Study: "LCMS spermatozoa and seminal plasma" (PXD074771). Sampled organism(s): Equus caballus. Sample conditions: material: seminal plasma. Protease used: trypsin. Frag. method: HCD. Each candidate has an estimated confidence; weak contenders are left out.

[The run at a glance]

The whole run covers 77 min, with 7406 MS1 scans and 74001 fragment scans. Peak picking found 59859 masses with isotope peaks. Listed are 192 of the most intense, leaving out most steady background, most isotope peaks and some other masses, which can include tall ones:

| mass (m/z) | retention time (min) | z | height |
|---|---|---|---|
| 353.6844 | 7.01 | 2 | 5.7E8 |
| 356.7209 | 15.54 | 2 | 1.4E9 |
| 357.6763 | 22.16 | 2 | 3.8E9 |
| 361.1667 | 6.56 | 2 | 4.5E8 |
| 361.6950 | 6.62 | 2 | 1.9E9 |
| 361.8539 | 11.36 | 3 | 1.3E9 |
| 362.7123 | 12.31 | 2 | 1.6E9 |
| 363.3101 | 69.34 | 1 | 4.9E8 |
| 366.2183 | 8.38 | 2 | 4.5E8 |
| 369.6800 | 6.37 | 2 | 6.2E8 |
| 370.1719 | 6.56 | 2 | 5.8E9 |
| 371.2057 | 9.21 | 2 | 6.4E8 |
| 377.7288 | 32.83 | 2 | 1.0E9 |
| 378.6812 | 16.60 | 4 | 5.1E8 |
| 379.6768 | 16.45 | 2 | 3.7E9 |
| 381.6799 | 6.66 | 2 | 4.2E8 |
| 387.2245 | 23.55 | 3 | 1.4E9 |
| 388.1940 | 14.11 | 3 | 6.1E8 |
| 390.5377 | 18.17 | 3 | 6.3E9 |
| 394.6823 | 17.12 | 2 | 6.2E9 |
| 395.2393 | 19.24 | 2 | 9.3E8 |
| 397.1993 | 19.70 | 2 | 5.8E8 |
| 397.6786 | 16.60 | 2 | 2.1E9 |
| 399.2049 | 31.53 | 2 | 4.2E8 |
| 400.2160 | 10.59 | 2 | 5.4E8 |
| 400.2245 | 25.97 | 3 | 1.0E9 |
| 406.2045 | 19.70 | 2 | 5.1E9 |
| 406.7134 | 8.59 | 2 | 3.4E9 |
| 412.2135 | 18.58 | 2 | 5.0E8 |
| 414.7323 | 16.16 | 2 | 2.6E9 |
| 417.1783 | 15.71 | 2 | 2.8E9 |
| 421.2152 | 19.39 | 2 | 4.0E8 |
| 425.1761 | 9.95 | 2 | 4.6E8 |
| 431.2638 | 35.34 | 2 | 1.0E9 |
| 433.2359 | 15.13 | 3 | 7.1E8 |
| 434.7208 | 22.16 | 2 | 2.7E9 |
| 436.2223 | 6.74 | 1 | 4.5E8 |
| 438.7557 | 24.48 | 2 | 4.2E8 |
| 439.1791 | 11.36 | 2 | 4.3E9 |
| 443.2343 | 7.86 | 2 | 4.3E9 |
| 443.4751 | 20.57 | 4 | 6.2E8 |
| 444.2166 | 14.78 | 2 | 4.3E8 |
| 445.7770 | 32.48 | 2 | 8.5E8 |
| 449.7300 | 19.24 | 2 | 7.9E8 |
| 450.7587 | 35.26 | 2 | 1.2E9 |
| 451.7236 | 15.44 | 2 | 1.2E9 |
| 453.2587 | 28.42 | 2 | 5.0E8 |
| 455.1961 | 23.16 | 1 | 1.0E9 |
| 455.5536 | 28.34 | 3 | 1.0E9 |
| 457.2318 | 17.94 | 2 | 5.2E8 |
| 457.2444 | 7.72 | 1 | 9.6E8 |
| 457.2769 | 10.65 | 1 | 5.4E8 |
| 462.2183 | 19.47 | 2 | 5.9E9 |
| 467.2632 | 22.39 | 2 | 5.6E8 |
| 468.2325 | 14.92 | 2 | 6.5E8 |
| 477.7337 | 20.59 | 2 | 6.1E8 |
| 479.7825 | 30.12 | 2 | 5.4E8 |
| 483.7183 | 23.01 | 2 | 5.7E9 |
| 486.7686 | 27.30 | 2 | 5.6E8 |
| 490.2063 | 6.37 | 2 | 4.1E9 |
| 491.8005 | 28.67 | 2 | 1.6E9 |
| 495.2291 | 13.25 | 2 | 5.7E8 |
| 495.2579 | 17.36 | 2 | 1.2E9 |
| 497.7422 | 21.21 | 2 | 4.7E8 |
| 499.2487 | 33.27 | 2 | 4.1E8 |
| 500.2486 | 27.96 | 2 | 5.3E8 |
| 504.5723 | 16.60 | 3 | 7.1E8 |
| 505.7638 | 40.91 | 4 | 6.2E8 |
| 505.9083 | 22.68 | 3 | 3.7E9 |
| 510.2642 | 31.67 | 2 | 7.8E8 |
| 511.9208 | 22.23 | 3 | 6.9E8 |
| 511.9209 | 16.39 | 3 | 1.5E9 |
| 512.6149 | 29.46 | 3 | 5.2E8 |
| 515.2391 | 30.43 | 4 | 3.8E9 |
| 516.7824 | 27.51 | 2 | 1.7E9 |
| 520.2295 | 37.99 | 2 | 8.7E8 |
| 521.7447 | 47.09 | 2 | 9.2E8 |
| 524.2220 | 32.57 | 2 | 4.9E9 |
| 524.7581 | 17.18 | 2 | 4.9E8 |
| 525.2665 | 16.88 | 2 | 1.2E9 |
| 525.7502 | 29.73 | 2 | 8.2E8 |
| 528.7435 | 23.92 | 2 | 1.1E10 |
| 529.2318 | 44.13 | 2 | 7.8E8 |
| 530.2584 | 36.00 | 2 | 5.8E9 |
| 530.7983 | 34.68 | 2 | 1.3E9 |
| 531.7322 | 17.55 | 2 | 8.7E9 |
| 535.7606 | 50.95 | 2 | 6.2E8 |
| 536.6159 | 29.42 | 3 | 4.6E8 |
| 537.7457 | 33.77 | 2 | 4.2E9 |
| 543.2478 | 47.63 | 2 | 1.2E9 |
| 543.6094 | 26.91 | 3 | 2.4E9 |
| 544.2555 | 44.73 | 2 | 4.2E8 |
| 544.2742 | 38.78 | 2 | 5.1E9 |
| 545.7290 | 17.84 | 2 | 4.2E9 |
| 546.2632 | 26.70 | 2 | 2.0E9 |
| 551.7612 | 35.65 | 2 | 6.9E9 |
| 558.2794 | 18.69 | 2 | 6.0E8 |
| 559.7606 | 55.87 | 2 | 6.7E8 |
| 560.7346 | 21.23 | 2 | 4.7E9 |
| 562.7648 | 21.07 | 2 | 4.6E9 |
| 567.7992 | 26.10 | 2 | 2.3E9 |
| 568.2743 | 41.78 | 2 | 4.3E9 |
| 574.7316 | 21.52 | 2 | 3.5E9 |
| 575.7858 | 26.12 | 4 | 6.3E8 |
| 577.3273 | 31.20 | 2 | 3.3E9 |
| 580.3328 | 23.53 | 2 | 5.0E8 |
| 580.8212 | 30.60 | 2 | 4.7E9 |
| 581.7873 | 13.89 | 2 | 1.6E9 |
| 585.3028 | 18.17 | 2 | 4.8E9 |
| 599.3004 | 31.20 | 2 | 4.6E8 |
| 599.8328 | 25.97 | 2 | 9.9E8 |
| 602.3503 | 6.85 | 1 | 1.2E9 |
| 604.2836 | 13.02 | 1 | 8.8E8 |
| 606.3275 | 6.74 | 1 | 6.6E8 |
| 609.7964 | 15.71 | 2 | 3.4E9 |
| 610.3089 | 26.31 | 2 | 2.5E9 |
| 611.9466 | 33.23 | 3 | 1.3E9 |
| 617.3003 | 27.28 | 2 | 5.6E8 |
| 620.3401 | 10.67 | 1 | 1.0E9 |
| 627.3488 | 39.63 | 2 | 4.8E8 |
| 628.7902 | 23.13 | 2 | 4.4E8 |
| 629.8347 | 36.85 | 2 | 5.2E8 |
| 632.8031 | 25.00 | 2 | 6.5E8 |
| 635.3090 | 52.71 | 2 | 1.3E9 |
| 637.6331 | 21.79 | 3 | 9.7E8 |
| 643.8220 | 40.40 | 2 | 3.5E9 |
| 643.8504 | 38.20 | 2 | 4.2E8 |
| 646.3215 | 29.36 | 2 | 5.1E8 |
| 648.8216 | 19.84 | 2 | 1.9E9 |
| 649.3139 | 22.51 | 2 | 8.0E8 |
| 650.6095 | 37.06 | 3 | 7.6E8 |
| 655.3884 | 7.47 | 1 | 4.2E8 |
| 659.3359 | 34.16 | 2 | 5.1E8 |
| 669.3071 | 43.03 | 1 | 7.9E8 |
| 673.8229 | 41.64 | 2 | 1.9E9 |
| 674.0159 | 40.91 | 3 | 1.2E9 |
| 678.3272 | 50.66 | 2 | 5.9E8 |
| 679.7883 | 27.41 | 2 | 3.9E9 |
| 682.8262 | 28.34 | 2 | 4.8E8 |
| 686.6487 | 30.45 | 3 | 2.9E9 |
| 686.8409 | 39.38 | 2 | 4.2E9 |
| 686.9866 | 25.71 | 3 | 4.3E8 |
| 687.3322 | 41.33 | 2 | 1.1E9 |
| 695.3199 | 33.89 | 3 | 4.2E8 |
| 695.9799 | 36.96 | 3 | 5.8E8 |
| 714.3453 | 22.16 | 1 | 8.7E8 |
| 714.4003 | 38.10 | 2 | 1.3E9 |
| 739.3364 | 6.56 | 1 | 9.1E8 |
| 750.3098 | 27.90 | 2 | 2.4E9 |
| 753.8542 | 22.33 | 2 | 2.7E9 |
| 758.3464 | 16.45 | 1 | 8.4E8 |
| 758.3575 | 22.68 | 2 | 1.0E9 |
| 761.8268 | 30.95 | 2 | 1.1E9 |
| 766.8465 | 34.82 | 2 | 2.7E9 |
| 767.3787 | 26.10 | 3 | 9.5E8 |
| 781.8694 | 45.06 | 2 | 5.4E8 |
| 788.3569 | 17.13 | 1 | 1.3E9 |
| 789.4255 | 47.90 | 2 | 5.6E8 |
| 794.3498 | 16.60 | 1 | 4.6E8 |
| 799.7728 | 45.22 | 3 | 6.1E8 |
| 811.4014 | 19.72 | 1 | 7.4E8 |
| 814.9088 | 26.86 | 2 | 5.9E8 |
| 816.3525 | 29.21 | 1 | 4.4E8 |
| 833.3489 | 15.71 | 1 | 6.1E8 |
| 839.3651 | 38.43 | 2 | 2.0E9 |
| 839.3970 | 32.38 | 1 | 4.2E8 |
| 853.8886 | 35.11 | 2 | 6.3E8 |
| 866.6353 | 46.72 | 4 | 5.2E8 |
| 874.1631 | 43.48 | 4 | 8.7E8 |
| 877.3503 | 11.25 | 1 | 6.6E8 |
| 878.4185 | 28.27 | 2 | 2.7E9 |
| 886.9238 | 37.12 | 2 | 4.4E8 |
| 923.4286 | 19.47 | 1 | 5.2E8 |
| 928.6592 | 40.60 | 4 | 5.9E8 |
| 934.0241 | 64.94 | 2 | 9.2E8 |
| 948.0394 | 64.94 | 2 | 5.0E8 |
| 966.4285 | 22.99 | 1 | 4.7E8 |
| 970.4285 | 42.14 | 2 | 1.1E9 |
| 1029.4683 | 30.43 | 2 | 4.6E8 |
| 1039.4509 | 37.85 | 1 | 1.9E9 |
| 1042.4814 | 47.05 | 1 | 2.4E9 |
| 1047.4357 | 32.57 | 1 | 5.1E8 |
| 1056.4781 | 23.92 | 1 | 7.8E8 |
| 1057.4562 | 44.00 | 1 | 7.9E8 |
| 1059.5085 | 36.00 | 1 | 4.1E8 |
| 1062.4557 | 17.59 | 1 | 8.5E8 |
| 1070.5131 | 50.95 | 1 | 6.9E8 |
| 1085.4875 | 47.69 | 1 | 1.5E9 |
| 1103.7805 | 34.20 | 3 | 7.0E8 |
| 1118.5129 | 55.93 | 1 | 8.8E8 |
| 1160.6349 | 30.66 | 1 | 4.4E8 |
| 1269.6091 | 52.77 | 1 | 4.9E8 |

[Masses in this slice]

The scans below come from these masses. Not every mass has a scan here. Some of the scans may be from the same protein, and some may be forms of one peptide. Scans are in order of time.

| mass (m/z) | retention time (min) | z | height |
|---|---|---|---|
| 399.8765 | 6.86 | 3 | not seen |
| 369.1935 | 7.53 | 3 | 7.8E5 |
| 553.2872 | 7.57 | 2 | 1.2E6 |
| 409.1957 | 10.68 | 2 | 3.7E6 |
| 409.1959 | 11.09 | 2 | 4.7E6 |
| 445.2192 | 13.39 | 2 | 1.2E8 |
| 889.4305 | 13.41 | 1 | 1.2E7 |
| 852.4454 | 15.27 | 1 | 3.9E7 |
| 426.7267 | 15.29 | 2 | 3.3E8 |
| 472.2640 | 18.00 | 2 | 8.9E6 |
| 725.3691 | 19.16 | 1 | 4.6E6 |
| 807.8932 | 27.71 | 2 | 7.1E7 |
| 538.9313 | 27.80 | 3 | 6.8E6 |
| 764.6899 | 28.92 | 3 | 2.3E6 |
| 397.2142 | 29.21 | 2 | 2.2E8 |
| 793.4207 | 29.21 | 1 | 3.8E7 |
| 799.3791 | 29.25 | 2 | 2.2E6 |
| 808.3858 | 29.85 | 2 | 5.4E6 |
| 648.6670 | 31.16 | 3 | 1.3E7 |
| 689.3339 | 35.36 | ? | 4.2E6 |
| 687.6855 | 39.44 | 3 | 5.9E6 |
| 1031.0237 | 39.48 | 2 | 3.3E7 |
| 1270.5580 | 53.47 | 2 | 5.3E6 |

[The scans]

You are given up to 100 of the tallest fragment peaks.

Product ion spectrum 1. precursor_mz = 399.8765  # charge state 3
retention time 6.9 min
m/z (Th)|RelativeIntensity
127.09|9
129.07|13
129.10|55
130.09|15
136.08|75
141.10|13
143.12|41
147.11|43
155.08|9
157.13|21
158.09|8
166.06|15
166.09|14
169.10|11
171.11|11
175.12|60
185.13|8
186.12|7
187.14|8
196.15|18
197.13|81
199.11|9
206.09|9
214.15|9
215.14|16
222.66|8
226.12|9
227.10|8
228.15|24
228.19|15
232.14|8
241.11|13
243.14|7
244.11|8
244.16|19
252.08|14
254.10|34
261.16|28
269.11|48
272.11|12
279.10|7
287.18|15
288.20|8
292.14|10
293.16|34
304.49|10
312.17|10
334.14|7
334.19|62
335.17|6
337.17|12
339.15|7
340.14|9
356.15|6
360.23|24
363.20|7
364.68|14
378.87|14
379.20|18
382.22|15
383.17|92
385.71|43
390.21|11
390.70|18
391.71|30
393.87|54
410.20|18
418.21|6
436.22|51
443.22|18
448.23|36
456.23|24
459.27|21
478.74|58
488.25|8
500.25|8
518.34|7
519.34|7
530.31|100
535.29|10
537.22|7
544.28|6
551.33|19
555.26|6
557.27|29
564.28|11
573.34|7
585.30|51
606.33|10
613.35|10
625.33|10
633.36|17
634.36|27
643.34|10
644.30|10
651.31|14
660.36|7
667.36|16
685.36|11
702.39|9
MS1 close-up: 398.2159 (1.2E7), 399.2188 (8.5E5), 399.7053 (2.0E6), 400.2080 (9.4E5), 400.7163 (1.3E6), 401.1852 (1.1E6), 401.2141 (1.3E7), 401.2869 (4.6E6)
Leading candidate: QIADK[Carbamidomethyl]HC[Carbamidomethyl]IR
P(correct): 75%
Source protein: Polymeric immunoglobulin receptor (PIGR, A0A9L0T780), if the peptide is right
Fragment annotation: 158.09 (y1-NH3), 175.12 (y1), 214.15 (a2), 288.20 (y2), 385.71 (y5++), 393.87 (parent-H2O+++), 410.20 (b4-H2O), 443.22 (y6++), 448.23 (y3), 478.74 (y7++), 585.30 (y4)

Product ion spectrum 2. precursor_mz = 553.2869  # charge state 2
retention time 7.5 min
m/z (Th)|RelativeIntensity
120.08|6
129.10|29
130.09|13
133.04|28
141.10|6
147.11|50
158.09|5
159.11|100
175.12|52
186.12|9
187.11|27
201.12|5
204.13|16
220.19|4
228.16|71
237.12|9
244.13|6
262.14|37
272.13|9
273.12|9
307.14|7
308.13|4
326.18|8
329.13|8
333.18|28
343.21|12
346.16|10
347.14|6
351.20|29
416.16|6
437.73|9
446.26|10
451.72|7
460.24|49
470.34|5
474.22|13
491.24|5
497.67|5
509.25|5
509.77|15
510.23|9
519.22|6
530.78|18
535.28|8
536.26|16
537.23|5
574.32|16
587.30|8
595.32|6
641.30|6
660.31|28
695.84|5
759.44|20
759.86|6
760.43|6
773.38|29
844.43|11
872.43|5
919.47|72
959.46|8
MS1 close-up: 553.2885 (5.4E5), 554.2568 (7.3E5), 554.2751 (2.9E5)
Leading candidate: SVC[Carbamidomethyl]K[Carbamidomethyl]QIADK
P(correct): 90%
Source protein: Polymeric immunoglobulin receptor (PIGR, A0A9L0T780)
Fragment annotation: 129.10 (y1-H2O), 130.09 (y1-NH3), 133.04 (imm C(cam)), 147.11 (y1), 159.11 (a2), 187.11 (b2), 244.13 (y2-H2O), 262.14 (y2), 329.13 (b3-H2O), 333.18 (y3), 346.16 (int(C[Carbamidomethyl]K[Carbamidomethyl])), 347.14 (b3), 446.26 (y4), 451.72 (y7-NH3++), 460.24 (y7++), 474.22 (int(C[Carbamidomethyl]K[Carbamidomethyl]Q)), 509.77 (y8++), 574.32 (y5), 587.30 (int(C[Carbamidomethyl]K[Carbamidomethyl]QI)), 660.31 (b5), 759.44 (y6), 844.43 (b7), 919.47 (y7), 959.46 (b8)

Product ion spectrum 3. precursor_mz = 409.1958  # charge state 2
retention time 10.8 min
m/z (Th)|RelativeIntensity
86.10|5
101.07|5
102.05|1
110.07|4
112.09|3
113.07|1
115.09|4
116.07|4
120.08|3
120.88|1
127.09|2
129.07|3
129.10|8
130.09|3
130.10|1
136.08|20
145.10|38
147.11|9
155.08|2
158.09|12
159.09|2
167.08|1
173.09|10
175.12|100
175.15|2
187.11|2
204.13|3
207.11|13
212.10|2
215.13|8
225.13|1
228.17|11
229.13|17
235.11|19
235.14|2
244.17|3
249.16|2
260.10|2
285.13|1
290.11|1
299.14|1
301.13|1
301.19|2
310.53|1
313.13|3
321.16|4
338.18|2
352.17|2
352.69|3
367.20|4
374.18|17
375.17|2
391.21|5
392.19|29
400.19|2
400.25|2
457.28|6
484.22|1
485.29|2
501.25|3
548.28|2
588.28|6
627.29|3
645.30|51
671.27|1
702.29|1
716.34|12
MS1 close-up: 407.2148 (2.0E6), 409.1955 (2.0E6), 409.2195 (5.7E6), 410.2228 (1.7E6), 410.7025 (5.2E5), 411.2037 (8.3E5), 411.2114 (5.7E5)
Leading candidate: TAGSYYR
P(correct): 99%
Source protein: Protamine-2 (Prm2, F7VJL2)
Fragment annotation: 101.07 (int(AG-CO)), 112.09 (imm R-NH3), 129.07 (int(AG)), 136.08 (imm Y), 145.10 (a2), 155.08 (b2-H2O), 158.09 (y1-NH3), 173.09 (b2), 175.12 (y1), 212.10 (b3-H2O), 321.16 (y2-NH3), 338.18 (y2), 400.19 (parent-H2O++), 484.22 (y3-NH3), 501.25 (y3), 588.28 (y4), 627.29 (y5-H2O), 645.30 (y5), 716.34 (y6)

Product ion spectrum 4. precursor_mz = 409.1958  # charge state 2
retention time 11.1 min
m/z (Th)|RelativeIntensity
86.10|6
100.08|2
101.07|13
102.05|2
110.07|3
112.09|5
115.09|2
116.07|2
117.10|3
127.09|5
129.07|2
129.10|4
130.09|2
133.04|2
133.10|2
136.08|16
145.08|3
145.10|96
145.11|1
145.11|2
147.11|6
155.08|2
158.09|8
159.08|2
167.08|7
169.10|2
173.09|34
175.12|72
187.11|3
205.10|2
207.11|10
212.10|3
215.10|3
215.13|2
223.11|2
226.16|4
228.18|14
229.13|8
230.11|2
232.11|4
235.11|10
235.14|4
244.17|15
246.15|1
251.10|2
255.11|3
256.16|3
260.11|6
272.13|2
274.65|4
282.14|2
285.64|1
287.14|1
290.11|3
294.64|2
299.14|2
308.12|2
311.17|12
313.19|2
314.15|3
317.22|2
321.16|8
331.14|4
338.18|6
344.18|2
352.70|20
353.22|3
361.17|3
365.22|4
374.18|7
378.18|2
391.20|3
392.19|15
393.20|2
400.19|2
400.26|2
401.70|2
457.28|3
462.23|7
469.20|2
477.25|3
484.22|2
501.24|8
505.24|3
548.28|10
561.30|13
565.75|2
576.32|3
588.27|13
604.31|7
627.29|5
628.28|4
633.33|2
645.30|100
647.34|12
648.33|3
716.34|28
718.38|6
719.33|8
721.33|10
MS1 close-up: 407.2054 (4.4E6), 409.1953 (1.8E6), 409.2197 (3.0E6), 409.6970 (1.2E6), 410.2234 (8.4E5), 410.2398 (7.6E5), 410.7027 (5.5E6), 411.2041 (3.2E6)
The same precursor as scan 3 and at about the same time. Recurring here: scan 3's b2, y1, y2, y3, y4, y5 and y6.
Leading candidate: TAGSYYR
P(correct): 99%
Source protein: Protamine-2 (Prm2, F7VJL2)
Fragment annotation: 101.07 (int(AG-CO)), 112.09 (imm R-NH3), 129.07 (int(AG)), 136.08 (imm Y), 145.10 (a2), 155.08 (b2-H2O), 158.09 (y1-NH3), 173.09 (b2), 175.12 (y1), 212.10 (b3-H2O), 223.11 (int(SY-CO)), 230.11 (b3), 251.10 (int(SY)), 285.64 (y4-H2O++), 290.11 (int(GSY-H2O)), 294.64 (y4++), 308.12 (int(GSY)), 314.15 (y5-H2O++), 321.16 (y2-NH3), 338.18 (y2), 400.19 (parent-H2O++), 484.22 (y3-NH3), 501.24 (y3), 588.27 (y4), 627.29 (y5-H2O), 628.28 (y5-NH3), 645.30 (y5), 716.34 (y6)

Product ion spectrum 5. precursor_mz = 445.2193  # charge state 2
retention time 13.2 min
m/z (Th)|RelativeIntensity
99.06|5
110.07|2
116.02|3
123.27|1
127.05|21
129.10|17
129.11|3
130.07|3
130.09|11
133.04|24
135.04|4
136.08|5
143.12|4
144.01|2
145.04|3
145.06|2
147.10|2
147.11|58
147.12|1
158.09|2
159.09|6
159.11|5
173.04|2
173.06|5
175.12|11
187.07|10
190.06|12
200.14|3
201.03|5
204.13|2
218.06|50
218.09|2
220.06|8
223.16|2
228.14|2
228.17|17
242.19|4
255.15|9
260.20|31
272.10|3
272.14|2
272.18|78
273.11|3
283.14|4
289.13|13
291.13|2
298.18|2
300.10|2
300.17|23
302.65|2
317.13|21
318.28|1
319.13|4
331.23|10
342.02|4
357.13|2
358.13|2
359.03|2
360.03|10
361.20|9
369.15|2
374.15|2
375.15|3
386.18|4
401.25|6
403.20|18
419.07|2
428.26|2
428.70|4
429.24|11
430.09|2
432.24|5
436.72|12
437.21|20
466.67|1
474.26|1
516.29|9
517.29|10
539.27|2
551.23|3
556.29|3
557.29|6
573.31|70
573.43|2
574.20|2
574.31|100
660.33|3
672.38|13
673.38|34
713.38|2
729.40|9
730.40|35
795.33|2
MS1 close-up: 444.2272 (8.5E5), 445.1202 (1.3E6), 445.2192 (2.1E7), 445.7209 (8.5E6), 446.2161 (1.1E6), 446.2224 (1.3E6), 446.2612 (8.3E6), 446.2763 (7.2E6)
Leading candidate: C[Carbamidomethyl]GVGINNR
P(correct): 99%
Source protein: Polymeric immunoglobulin receptor (PIGR, A0A9L0T780)
Fragment annotation: 129.11 (imm R), 133.04 (a1), 158.09 (y1-NH3), 175.12 (y1), 190.06 (a2), 218.06 (b2), 289.13 (a3), 317.13 (b3), 374.15 (b4), 386.18 (y3-NH3), 403.20 (y3), 516.29 (y4), 556.29 (y5-NH3), 573.31 (y5), 672.38 (y6), 729.40 (y7)

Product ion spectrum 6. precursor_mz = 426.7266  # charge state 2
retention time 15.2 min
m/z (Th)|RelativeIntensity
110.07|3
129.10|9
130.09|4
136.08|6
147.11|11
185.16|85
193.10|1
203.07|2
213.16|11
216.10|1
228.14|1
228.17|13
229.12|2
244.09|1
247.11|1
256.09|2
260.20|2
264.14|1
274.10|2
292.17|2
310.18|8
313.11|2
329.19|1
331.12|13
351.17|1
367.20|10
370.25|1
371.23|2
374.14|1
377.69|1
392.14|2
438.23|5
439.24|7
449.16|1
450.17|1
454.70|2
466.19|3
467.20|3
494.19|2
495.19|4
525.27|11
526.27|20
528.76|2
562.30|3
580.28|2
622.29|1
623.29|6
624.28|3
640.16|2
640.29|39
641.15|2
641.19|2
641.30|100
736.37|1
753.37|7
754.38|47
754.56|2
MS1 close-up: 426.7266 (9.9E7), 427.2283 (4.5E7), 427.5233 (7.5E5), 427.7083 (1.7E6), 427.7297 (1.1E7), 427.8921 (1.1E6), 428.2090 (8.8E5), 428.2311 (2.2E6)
Leading candidate: VIDSAGYK
P(correct): 99%
Source protein: Polymeric immunoglobulin receptor (PIGR, A0A9L0T780)
Fragment annotation: 129.10 (y1-H2O), 130.09 (y1-NH3), 136.08 (imm Y), 147.11 (y1), 185.16 (a2), 203.07 (int(DS)), 213.16 (b2), 216.10 (int(SAG)), 229.12 (int(ID)), 256.09 (int(DSA-H2O)), 274.10 (int(DSA)), 292.17 (y2-H2O), 310.18 (y2), 331.12 (int(DSAG)), 367.20 (y3), 438.23 (y4), 525.27 (y5), 622.29 (y6-H2O), 640.29 (y6), 753.37 (y7)

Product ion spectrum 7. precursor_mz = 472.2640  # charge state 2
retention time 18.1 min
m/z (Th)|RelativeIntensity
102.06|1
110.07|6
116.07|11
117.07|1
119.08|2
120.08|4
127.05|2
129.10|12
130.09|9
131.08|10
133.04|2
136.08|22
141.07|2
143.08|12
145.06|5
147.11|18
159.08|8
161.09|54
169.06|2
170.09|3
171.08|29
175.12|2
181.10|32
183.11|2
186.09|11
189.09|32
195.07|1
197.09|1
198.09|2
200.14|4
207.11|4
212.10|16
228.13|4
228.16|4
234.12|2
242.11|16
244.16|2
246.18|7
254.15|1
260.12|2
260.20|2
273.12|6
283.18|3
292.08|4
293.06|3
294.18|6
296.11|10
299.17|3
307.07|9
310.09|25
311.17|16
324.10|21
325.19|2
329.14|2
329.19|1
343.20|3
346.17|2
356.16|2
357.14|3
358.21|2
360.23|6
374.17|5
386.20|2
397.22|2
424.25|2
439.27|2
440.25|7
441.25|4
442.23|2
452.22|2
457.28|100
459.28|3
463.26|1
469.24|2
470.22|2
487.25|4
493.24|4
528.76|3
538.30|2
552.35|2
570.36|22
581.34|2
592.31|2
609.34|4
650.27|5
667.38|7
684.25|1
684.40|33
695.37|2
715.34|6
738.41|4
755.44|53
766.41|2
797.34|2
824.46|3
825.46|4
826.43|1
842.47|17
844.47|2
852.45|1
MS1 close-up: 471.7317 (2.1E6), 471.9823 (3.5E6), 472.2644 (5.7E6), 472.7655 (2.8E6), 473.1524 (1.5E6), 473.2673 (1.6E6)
Leading candidate: TSANLPNVK
P(correct): 99%
Source protein: Polymeric immunoglobulin receptor (PIGR, A0A9L0T780)
Fragment annotation: 129.10 (y1-H2O), 130.09 (y1-NH3), 131.08 (int(SA-CO)), 141.07 (int(SA-H2O)), 147.11 (y1), 159.08 (int(SA)), 161.09 (a2), 171.08 (b2-H2O), 186.09 (int(AN)), 189.09 (b2), 200.14 (int(NL-CO)), 212.10 (int(PN)), 228.13 (int(NL)), 242.11 (b3-H2O), 246.18 (y2), 260.12 (b3), 273.12 (int(SAN)), 299.17 (int(ANL)), 311.17 (int(PNV)), 325.19 (int(NLP)), 343.20 (y3-NH3), 346.17 (a4), 356.16 (b4-H2O), 357.14 (b4-NH3), 360.23 (y3), 374.17 (b4), 386.20 (int(SANL)), 424.25 (int(LPNV)), 439.27 (y4-H2O), 440.25 (y4-NH3), 457.28 (y4), 463.26 (parent-H2O++), 469.24 (b5-H2O), 470.22 (b5-NH3), 487.25 (b5), 570.36 (y5), 667.38 (y6-NH3), 684.40 (y6), 738.41 (y7-NH3), 755.44 (y7), 824.46 (y8-H2O), 842.47 (y8)

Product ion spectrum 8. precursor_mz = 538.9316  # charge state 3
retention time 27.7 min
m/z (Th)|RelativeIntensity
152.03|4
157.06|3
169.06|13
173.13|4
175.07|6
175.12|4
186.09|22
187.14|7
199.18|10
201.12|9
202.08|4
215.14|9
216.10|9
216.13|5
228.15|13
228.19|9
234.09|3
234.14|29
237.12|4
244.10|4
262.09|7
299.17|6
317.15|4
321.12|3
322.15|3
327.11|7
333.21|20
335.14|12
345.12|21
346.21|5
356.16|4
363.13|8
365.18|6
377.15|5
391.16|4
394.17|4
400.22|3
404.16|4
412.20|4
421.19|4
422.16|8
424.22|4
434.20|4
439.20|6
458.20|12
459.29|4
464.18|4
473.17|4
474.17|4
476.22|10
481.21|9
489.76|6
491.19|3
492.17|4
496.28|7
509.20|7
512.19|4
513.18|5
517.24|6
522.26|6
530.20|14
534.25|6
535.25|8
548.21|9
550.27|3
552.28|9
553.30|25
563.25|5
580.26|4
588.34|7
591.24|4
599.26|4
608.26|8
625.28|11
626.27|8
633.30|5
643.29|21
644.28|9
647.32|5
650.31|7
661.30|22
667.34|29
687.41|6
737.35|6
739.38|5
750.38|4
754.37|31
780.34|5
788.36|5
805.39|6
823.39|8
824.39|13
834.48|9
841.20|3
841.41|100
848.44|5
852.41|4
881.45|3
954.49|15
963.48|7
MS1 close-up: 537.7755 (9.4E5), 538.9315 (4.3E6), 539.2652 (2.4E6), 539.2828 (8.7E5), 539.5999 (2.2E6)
Leading candidate: GQC[Carbamidomethyl]TTLISSNGYVSK
P(correct): 99%
Source protein: Polymeric immunoglobulin receptor (PIGR, A0A9L0T780)
Fragment annotation: 157.06 (int(SS-H2O)), 169.06 (b2-NH3), 173.13 (int(IS-CO)), 175.07 (int(SS)), 186.09 (b2), 187.14 (int(TL-CO)), 201.12 (int(IS)), 202.08 (int(SN)), 215.14 (int(TL)), 216.13 (y2-H2O), 234.09 (int(C[Carbamidomethyl]T-CO)), 234.14 (y2), 262.09 (int(C[Carbamidomethyl]T)), 333.21 (y3), 335.14 (int(NGY)), 345.12 (int(C[Carbamidomethyl]TT-H2O)), 363.13 (int(C[Carbamidomethyl]TT)), 412.20 (y8-H2O++), 434.20 (int(NGYV)), 476.22 (int(C[Carbamidomethyl]TTL)), 491.19 (int(QC[Carbamidomethyl]TT)), 496.28 (y4), 530.20 (b5-H2O), 548.21 (b5), 553.30 (y5), 633.30 (a6), 643.29 (b6-H2O), 644.28 (b6-NH3), 650.31 (y6-NH3), 661.30 (b6), 667.34 (y6), 754.37 (y7), 823.39 (y8-H2O), 841.41 (y8), 954.49 (y9)
Likely interfering peptide: NEFVEIAQK [z=2] - 244.10 (b2), 346.21 (y3), 391.16 (b3), 459.29 (y4), 588.34 (y5), 687.41 (y6), 834.48 (y7)

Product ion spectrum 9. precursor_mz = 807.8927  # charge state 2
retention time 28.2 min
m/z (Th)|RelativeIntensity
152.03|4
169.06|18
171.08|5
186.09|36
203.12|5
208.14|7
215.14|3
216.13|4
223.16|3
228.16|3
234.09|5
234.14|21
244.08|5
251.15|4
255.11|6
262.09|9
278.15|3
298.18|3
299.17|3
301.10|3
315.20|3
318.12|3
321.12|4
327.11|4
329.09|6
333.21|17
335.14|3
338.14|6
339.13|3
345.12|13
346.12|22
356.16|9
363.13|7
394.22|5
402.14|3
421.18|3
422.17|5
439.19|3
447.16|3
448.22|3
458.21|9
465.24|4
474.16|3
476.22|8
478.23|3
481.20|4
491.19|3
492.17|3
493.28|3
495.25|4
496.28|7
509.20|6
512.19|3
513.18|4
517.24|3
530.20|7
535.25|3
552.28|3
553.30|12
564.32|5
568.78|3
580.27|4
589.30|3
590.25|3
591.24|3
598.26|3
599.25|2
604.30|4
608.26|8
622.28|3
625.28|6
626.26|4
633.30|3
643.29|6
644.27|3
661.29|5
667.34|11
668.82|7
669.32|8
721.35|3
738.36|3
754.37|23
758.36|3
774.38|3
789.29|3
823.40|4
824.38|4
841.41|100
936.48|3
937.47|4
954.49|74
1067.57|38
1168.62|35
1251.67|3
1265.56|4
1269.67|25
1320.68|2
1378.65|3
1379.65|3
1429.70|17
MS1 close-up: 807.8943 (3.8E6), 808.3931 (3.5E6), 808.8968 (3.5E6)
The same neutral mass as scan 8, at another charge. Shared peaks include scan 8's y2, y3, y4, y5, y6, y7, y8 and y9.
Leading candidate: GQC[Carbamidomethyl]TTLISSNGYVSK
P(correct): 99%
Source protein: Polymeric immunoglobulin receptor (PIGR, A0A9L0T780)
Fragment annotation: 169.06 (b2-NH3), 186.09 (b2), 215.14 (int(TL)), 216.13 (y2-H2O), 234.09 (int(C[Carbamidomethyl]T-CO)), 234.14 (y2), 244.08 (int(C[Carbamidomethyl]T-H2O)), 262.09 (int(C[Carbamidomethyl]T)), 315.20 (y3-H2O), 318.12 (a3), 329.09 (b3-NH3), 333.21 (y3), 335.14 (int(NGY)), 345.12 (int(C[Carbamidomethyl]TT-H2O)), 346.12 (b3), 363.13 (int(C[Carbamidomethyl]TT)), 422.17 (int(SNGY)), 447.16 (b4), 476.22 (int(C[Carbamidomethyl]TTL)), 491.19 (int(QC[Carbamidomethyl]TT)), 496.28 (y4), 530.20 (b5-H2O), 553.30 (y5), 633.30 (a6), 643.29 (b6-H2O), 644.27 (b6-NH3), 661.29 (b6), 667.34 (y6), 754.37 (y7), 774.38 (b7), 823.40 (y8-H2O), 824.38 (y8-NH3), 841.41 (y8), 936.48 (y9-H2O), 937.47 (y9-NH3), 954.49 (y9), 1067.57 (y10), 1168.62 (y11), 1251.67 (y12-H2O), 1269.67 (y12), 1429.70 (y13)

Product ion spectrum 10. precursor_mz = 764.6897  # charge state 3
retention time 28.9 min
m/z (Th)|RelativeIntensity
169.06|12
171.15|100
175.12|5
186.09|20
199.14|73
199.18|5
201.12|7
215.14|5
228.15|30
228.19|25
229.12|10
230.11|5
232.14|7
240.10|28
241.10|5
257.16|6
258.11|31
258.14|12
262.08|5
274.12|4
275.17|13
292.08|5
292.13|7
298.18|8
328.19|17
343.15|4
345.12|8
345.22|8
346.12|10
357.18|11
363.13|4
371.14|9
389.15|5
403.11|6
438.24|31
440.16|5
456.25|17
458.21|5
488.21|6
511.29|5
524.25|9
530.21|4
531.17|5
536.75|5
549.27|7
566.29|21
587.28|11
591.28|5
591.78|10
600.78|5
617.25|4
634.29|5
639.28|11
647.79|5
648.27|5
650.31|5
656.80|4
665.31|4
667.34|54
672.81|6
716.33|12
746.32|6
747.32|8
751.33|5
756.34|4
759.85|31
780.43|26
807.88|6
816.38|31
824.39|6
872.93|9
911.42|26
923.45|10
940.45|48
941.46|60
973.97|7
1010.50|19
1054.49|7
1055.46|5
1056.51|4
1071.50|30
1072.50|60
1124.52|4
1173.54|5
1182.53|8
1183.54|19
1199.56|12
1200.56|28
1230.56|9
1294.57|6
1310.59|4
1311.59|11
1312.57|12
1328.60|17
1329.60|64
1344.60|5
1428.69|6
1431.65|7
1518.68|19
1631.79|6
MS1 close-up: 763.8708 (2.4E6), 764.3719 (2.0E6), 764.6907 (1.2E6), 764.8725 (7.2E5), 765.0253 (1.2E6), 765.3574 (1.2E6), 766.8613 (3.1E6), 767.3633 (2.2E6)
Against scan 8, the neutral mass is about 677.27 Da heavier. The peaks in common include scan 8's b2. Shifted by that mass: that scan's y2 to 911.42 (y7 here), y3 to 1010.50 (y8 here), y4 to 1173.54 (y9 here), y5 to 1230.56 (y10 here), y6 to 1344.60 (y11 here).
Leading candidate: GQC[Carbamidomethyl]TTLISSNGYVSK[Carbamidomethyl]DYEGR
P(correct): 90%
Source protein: Polymeric immunoglobulin receptor (PIGR, A0A9L0T780)
Fragment annotation: 169.06 (b2-NH3), 175.12 (y1), 186.09 (b2), 232.14 (y2), 345.12 (int(C[Carbamidomethyl]TT-H2O)), 346.12 (b3), 363.13 (int(C[Carbamidomethyl]TT)), 524.25 (y4), 530.21 (b5-H2O), 587.28 (y9++), 639.28 (y5), 672.81 (y11++), 716.33 (y12++), 751.33 (y13-NH3++), 759.85 (y13++), 807.88 (y14-NH3++), 816.38 (y14++), 824.39 (y6), 872.93 (y15++), 911.42 (y7), 923.45 (y16++), 973.97 (y17++), 1010.50 (y8), 1173.54 (y9), 1230.56 (y10), 1344.60 (y11), 1431.65 (y12), 1518.68 (y13), 1631.79 (y14)

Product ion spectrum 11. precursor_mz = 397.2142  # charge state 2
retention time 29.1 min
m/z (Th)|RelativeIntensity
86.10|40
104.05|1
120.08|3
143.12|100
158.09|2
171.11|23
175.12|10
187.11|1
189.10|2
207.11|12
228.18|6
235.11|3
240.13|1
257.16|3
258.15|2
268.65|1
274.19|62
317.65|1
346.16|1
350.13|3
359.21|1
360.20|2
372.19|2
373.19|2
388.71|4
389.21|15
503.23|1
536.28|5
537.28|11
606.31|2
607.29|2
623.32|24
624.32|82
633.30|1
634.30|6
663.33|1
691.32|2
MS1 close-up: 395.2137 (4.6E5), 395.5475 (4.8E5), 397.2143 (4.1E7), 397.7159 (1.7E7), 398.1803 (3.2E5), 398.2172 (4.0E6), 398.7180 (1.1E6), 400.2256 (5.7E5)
Leading candidate: GLSFDVR
P(correct): 99%
Source protein: Polymeric immunoglobulin receptor (PIGR, A0A9L0T780)
Fragment annotation: 86.10 (imm L/I), 120.08 (imm F), 143.12 (a2), 158.09 (y1-NH3), 171.11 (b2), 175.12 (y1), 207.11 (int(SF-CO)), 235.11 (int(SF)), 240.13 (b3-H2O), 257.16 (y2-NH3), 258.15 (b3), 268.65 (y4++), 274.19 (y2), 350.13 (int(SFD)), 372.19 (y3-NH3), 389.21 (y3), 536.28 (y4), 623.32 (y5)

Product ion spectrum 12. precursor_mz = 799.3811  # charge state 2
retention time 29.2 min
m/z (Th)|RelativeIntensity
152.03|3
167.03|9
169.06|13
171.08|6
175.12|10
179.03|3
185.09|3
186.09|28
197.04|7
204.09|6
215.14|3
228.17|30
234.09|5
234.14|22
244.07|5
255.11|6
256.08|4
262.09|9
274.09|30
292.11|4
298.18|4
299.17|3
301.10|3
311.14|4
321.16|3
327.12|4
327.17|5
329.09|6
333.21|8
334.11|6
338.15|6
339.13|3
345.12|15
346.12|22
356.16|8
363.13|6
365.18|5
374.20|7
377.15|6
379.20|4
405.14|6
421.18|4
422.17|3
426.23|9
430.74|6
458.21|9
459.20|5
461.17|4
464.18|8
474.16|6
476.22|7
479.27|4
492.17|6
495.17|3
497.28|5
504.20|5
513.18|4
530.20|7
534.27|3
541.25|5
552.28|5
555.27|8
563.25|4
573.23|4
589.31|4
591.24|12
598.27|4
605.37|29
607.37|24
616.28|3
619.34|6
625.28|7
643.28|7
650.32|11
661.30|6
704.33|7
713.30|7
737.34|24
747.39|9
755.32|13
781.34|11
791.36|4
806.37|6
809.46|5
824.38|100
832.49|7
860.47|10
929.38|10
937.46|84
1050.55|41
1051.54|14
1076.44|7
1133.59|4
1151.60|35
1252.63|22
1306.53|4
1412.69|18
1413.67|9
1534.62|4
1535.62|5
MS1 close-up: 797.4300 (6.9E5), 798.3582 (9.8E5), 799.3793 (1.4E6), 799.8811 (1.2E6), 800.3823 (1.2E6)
Against scan 9, this peptide measures about 17.02 Da lighter. The peaks in common include that scan's b2, b3, b6, y2 and y3. Moved by the same mass: scan 9's y6 to 650.32, y7 to 737.34, y8 to 824.38, y9 to 937.46, y10 to 1050.55.
Leading candidate: GQC[Carbamidomethyl]TTLISSN[Ammonia-loss]GYVSK
P(correct): 70%
Source protein: Polymeric immunoglobulin receptor (PIGR, A0A9L0T780), if the peptide is right
Fragment annotation: 169.06 (b2-NH3), 186.09 (b2), 215.14 (int(TL)), 234.09 (int(C[Carbamidomethyl]T-CO)), 234.14 (y2), 244.07 (int(C[Carbamidomethyl]T-H2O)), 262.09 (int(C[Carbamidomethyl]T)), 329.09 (b3-NH3), 333.21 (y3), 345.12 (int(C[Carbamidomethyl]TT-H2O)), 346.12 (b3), 363.13 (int(C[Carbamidomethyl]TT)), 405.14 (int(SN[Ammonia-loss]GY)), 476.22 (int(C[Carbamidomethyl]TTL)), 530.20 (b5-H2O), 643.28 (b6-H2O), 650.32 (y6), 661.30 (b6), 737.34 (y7), 806.37 (y8-H2O), 824.38 (y8), 937.46 (y9), 1050.55 (y10), 1133.59 (y11-H2O), 1151.60 (y11), 1252.63 (y12), 1412.69 (y13)

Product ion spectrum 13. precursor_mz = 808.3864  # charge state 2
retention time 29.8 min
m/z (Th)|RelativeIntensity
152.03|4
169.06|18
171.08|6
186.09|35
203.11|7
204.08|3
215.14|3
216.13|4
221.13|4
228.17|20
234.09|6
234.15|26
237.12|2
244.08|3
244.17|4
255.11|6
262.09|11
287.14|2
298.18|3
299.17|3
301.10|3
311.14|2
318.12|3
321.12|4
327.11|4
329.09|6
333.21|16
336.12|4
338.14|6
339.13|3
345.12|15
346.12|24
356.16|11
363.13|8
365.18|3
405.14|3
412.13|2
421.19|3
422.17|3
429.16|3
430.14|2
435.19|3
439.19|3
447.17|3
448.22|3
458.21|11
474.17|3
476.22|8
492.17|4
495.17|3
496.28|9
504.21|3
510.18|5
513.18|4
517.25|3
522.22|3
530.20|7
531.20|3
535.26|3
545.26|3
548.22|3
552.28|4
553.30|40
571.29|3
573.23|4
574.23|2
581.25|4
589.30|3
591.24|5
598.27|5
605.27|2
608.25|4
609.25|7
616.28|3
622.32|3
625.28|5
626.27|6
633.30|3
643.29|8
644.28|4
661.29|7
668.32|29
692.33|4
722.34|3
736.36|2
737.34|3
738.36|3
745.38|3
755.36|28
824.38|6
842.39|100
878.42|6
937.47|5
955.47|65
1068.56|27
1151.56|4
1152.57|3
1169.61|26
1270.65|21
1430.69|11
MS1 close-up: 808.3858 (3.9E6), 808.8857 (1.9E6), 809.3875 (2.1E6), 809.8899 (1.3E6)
Relative to scan 8, the neutral mass is about 0.99 Da heavier. The peaks in common include scan 8's b2, b5, b6, y2, y3, y4 and y5. Shifted by that mass: that scan's y6 to 668.32, y7 to 755.36, y8 to 842.39, y9 to 955.47.
Leading candidate: GQC[Carbamidomethyl]TTLISSN[Deamidated]GYVSK
P(correct): 99%
Source protein: Polymeric immunoglobulin receptor (PIGR, A0A9L0T780)
Fragment annotation: 169.06 (b2-NH3), 186.09 (b2), 215.14 (int(TL)), 216.13 (y2-H2O), 234.15 (y2), 244.08 (int(C[Carbamidomethyl]T-H2O)), 262.09 (int(C[Carbamidomethyl]T)), 318.12 (a3), 329.09 (b3-NH3), 333.21 (y3), 336.12 (int(N[Deamidated]GY)), 345.12 (int(C[Carbamidomethyl]TT-H2O)), 346.12 (b3), 363.13 (int(C[Carbamidomethyl]TT)), 429.16 (b4-H2O), 430.14 (b4-NH3), 447.17 (b4), 476.22 (int(C[Carbamidomethyl]TTL)), 496.28 (y4), 530.20 (b5-H2O), 548.22 (b5), 553.30 (y5), 633.30 (a6), 643.29 (b6-H2O), 661.29 (b6), 668.32 (y6), 737.34 (y7-H2O), 755.36 (y7), 824.38 (y8-H2O), 842.39 (y8), 937.47 (y9-H2O), 955.47 (y9), 1068.56 (y10), 1152.57 (y11-NH3), 1169.61 (y11), 1270.65 (y12), 1430.69 (y13)

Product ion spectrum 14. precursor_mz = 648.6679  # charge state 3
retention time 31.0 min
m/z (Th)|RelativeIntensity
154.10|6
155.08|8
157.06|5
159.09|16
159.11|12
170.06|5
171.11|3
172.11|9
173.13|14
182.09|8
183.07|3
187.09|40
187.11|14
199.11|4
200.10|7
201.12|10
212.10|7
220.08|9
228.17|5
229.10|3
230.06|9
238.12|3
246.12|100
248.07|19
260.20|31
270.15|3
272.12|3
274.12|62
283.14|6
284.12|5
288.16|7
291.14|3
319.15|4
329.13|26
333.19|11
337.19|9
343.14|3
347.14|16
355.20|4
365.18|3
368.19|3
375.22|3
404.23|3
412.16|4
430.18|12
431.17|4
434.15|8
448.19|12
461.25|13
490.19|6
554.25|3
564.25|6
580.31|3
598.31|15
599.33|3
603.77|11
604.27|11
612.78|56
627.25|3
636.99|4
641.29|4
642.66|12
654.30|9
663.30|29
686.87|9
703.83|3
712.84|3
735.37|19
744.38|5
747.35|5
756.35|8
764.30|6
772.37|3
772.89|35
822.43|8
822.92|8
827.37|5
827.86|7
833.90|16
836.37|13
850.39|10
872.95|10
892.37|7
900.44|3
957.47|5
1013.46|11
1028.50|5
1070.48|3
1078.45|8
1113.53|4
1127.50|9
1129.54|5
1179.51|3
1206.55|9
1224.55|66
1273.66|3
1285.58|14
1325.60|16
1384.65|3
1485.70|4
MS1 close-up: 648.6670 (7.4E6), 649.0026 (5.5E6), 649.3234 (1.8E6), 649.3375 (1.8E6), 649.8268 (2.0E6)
Leading candidate: QATVGDVNTERPGMLDLK
P(correct): 99%
Source protein: Acyl-CoA-binding protein (DBI, A0A5F5PJZ0)
Fragment annotation: 172.11 (a2), 182.09 (b2-H2O), 183.07 (b2-NH3), 200.10 (b2), 260.20 (y2), 283.14 (b3-H2O), 284.12 (b3-NH3), 375.22 (y3), 554.25 (b6-H2O), 580.31 (y10++), 642.66 (parent-H2O+++), 686.87 (y12++), 735.37 (y13-H2O++), 744.38 (y13++), 772.89 (y14++), 822.43 (y15++), 833.90 (b16-H2O++), 872.95 (y16++), 1273.66 (y11)

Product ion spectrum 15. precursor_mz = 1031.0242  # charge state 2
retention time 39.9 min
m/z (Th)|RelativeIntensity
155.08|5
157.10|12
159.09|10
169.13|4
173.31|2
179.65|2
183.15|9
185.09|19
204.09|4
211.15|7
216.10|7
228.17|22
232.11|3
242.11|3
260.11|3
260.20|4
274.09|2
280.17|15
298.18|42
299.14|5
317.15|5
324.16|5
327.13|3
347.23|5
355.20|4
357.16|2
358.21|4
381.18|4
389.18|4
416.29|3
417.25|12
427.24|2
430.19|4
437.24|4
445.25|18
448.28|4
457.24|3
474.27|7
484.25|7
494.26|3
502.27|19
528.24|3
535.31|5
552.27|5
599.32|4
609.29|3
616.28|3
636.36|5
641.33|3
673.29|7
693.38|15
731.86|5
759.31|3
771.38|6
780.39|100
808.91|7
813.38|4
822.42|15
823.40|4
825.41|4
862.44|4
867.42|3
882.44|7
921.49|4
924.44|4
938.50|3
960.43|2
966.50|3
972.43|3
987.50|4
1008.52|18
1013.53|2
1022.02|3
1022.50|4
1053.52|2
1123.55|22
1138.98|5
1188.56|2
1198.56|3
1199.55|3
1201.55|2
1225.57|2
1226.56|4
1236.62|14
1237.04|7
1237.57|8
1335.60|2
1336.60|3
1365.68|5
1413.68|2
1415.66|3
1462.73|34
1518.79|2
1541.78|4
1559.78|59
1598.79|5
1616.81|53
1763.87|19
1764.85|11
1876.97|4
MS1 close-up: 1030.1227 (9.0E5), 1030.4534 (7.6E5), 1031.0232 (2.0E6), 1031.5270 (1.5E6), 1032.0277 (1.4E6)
Leading candidate: SPIFGPPEIDSVEGTSTSIK
P(correct): 99%
Source protein: Polymeric immunoglobulin receptor (PIGR, A0A9L0T780)
Fragment annotation: 155.08 (int(GP)), 157.10 (a2), 183.15 (int(PI-CO)), 185.09 (b2), 211.15 (int(PI)), 260.20 (y2), 280.17 (b3-H2O), 298.18 (b3), 324.16 (int(PPE)), 347.23 (y3), 358.21 (int(PIF)), 381.18 (int(GPPE)), 417.25 (a4), 427.24 (b4-H2O), 437.24 (int(PPEI)), 445.25 (b4), 448.28 (y4), 474.27 (a5), 484.25 (b5-H2O), 502.27 (b5), 535.31 (y5), 552.27 (int(PPEID)), 599.32 (b6), 636.36 (y6), 693.38 (y7), 731.86 (y14++), 780.39 (y15++), 808.91 (y16++), 822.42 (y8), 825.41 (b8), 882.44 (y17++), 921.49 (y9), 938.50 (b9), 987.50 (y19++), 1008.52 (y10), 1022.02 (parent-H2O++), 1022.50 (parent-NH3++), 1053.52 (b10), 1123.55 (y11), 1236.62 (y12), 1365.68 (y13), 1462.73 (y14), 1541.78 (y15-H2O), 1559.78 (y15), 1598.79 (y16-H2O), 1616.81 (y16), 1763.87 (y17), 1876.97 (y18)

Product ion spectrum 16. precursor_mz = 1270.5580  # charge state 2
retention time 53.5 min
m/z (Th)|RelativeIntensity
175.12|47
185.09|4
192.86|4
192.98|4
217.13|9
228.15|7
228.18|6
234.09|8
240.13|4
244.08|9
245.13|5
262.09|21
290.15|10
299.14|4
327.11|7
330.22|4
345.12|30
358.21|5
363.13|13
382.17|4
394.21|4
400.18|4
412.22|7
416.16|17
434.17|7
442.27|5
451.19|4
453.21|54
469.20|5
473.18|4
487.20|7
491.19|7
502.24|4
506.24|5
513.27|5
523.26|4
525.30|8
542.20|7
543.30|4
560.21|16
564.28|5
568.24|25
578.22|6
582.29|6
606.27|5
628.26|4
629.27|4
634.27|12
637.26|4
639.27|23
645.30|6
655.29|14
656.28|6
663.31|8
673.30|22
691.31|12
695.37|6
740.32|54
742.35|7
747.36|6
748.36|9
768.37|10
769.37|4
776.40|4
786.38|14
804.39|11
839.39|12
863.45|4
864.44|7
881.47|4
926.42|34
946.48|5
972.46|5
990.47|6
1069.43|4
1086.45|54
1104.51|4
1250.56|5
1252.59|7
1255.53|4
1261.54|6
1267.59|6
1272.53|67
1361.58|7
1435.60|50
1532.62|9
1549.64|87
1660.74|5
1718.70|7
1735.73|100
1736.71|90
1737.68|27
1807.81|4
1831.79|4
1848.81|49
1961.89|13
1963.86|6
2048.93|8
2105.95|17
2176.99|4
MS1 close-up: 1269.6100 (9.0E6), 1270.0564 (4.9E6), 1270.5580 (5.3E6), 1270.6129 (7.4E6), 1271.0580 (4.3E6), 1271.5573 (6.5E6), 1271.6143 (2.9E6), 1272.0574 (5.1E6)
Leading candidate: unknown
Seems to contain ions of: C[Carbamidomethyl]TTAGSLLWNYWC[Carbamidomethyl]SVTADYDR [z=2] - 175.12 (y1), 262.09 (b2), 290.15 (y2), 363.13 (b3), 434.17 (b4), 453.21 (y3), 491.19 (b5), 568.24 (y4), 578.22 (b6), 639.27 (y5), 691.31 (b7), 740.32 (y6), 804.39 (b8), 839.39 (y7), 926.42 (y8), 990.47 (b9), 1086.45 (y9), 1104.51 (b10), 1272.53 (y10), 1435.60 (y11), 1549.64 (y12), 1848.81 (y14), 1961.89 (y15), 2176.99 (y18)

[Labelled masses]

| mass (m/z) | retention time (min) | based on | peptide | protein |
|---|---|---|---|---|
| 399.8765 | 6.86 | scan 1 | QIADK[Carbamidomethyl]HC[Carbamidomethyl]IR (uncertain) | PIGR, if the peptide is right |
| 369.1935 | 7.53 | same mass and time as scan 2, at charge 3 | SVC[Carbamidomethyl]K[Carbamidomethyl]QIADK | PIGR |
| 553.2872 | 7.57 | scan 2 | SVC[Carbamidomethyl]K[Carbamidomethyl]QIADK | PIGR |
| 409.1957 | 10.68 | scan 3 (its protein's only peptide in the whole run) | TAGSYYR | Prm2 (rests on one peptide) |
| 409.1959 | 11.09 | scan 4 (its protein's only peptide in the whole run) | TAGSYYR | Prm2 (rests on one peptide) |
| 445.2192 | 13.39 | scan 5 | C[Carbamidomethyl]GVGINNR | PIGR |
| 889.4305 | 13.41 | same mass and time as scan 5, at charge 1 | C[Carbamidomethyl]GVGINNR | PIGR |
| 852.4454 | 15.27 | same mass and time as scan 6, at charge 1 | VIDSAGYK | PIGR |
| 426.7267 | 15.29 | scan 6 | VIDSAGYK | PIGR |
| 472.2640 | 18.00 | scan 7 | TSANLPNVK | PIGR |
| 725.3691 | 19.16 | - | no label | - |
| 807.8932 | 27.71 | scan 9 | GQC[Carbamidomethyl]TTLISSNGYVSK | PIGR |
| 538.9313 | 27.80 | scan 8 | GQC[Carbamidomethyl]TTLISSNGYVSK | PIGR |
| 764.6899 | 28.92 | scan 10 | GQC[Carbamidomethyl]TTLISSNGYVSK[Carbamidomethyl]DYEGR | PIGR |
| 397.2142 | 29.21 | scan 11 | GLSFDVR | PIGR |
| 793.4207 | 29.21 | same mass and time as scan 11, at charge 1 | GLSFDVR | PIGR |
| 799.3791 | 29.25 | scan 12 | GQC[Carbamidomethyl]TTLISSN[Ammonia-loss]GYVSK (uncertain) | PIGR, if the peptide is right |
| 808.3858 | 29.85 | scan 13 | GQC[Carbamidomethyl]TTLISSN[Deamidated]GYVSK | PIGR |
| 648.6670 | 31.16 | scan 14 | QATVGDVNTERPGMLDLK | DBI |
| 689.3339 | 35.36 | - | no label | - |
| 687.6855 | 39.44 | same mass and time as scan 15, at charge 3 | SPIFGPPEIDSVEGTSTSIK | PIGR |
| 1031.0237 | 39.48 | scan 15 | SPIFGPPEIDSVEGTSTSIK | PIGR |
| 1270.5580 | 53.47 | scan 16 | no label | - |

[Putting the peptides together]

- Scans 2, 5, 6, 7, 8, 9, 10, 11, 13 and 15: 8 peptides of Polymeric immunoglobulin receptor (PIGR, A0A9L0T780). These scans cover residues 120-139, 162-181, 210-224, 255-272 and 277-284 of its 862 residues. Scans 1 and 12 may belong here too.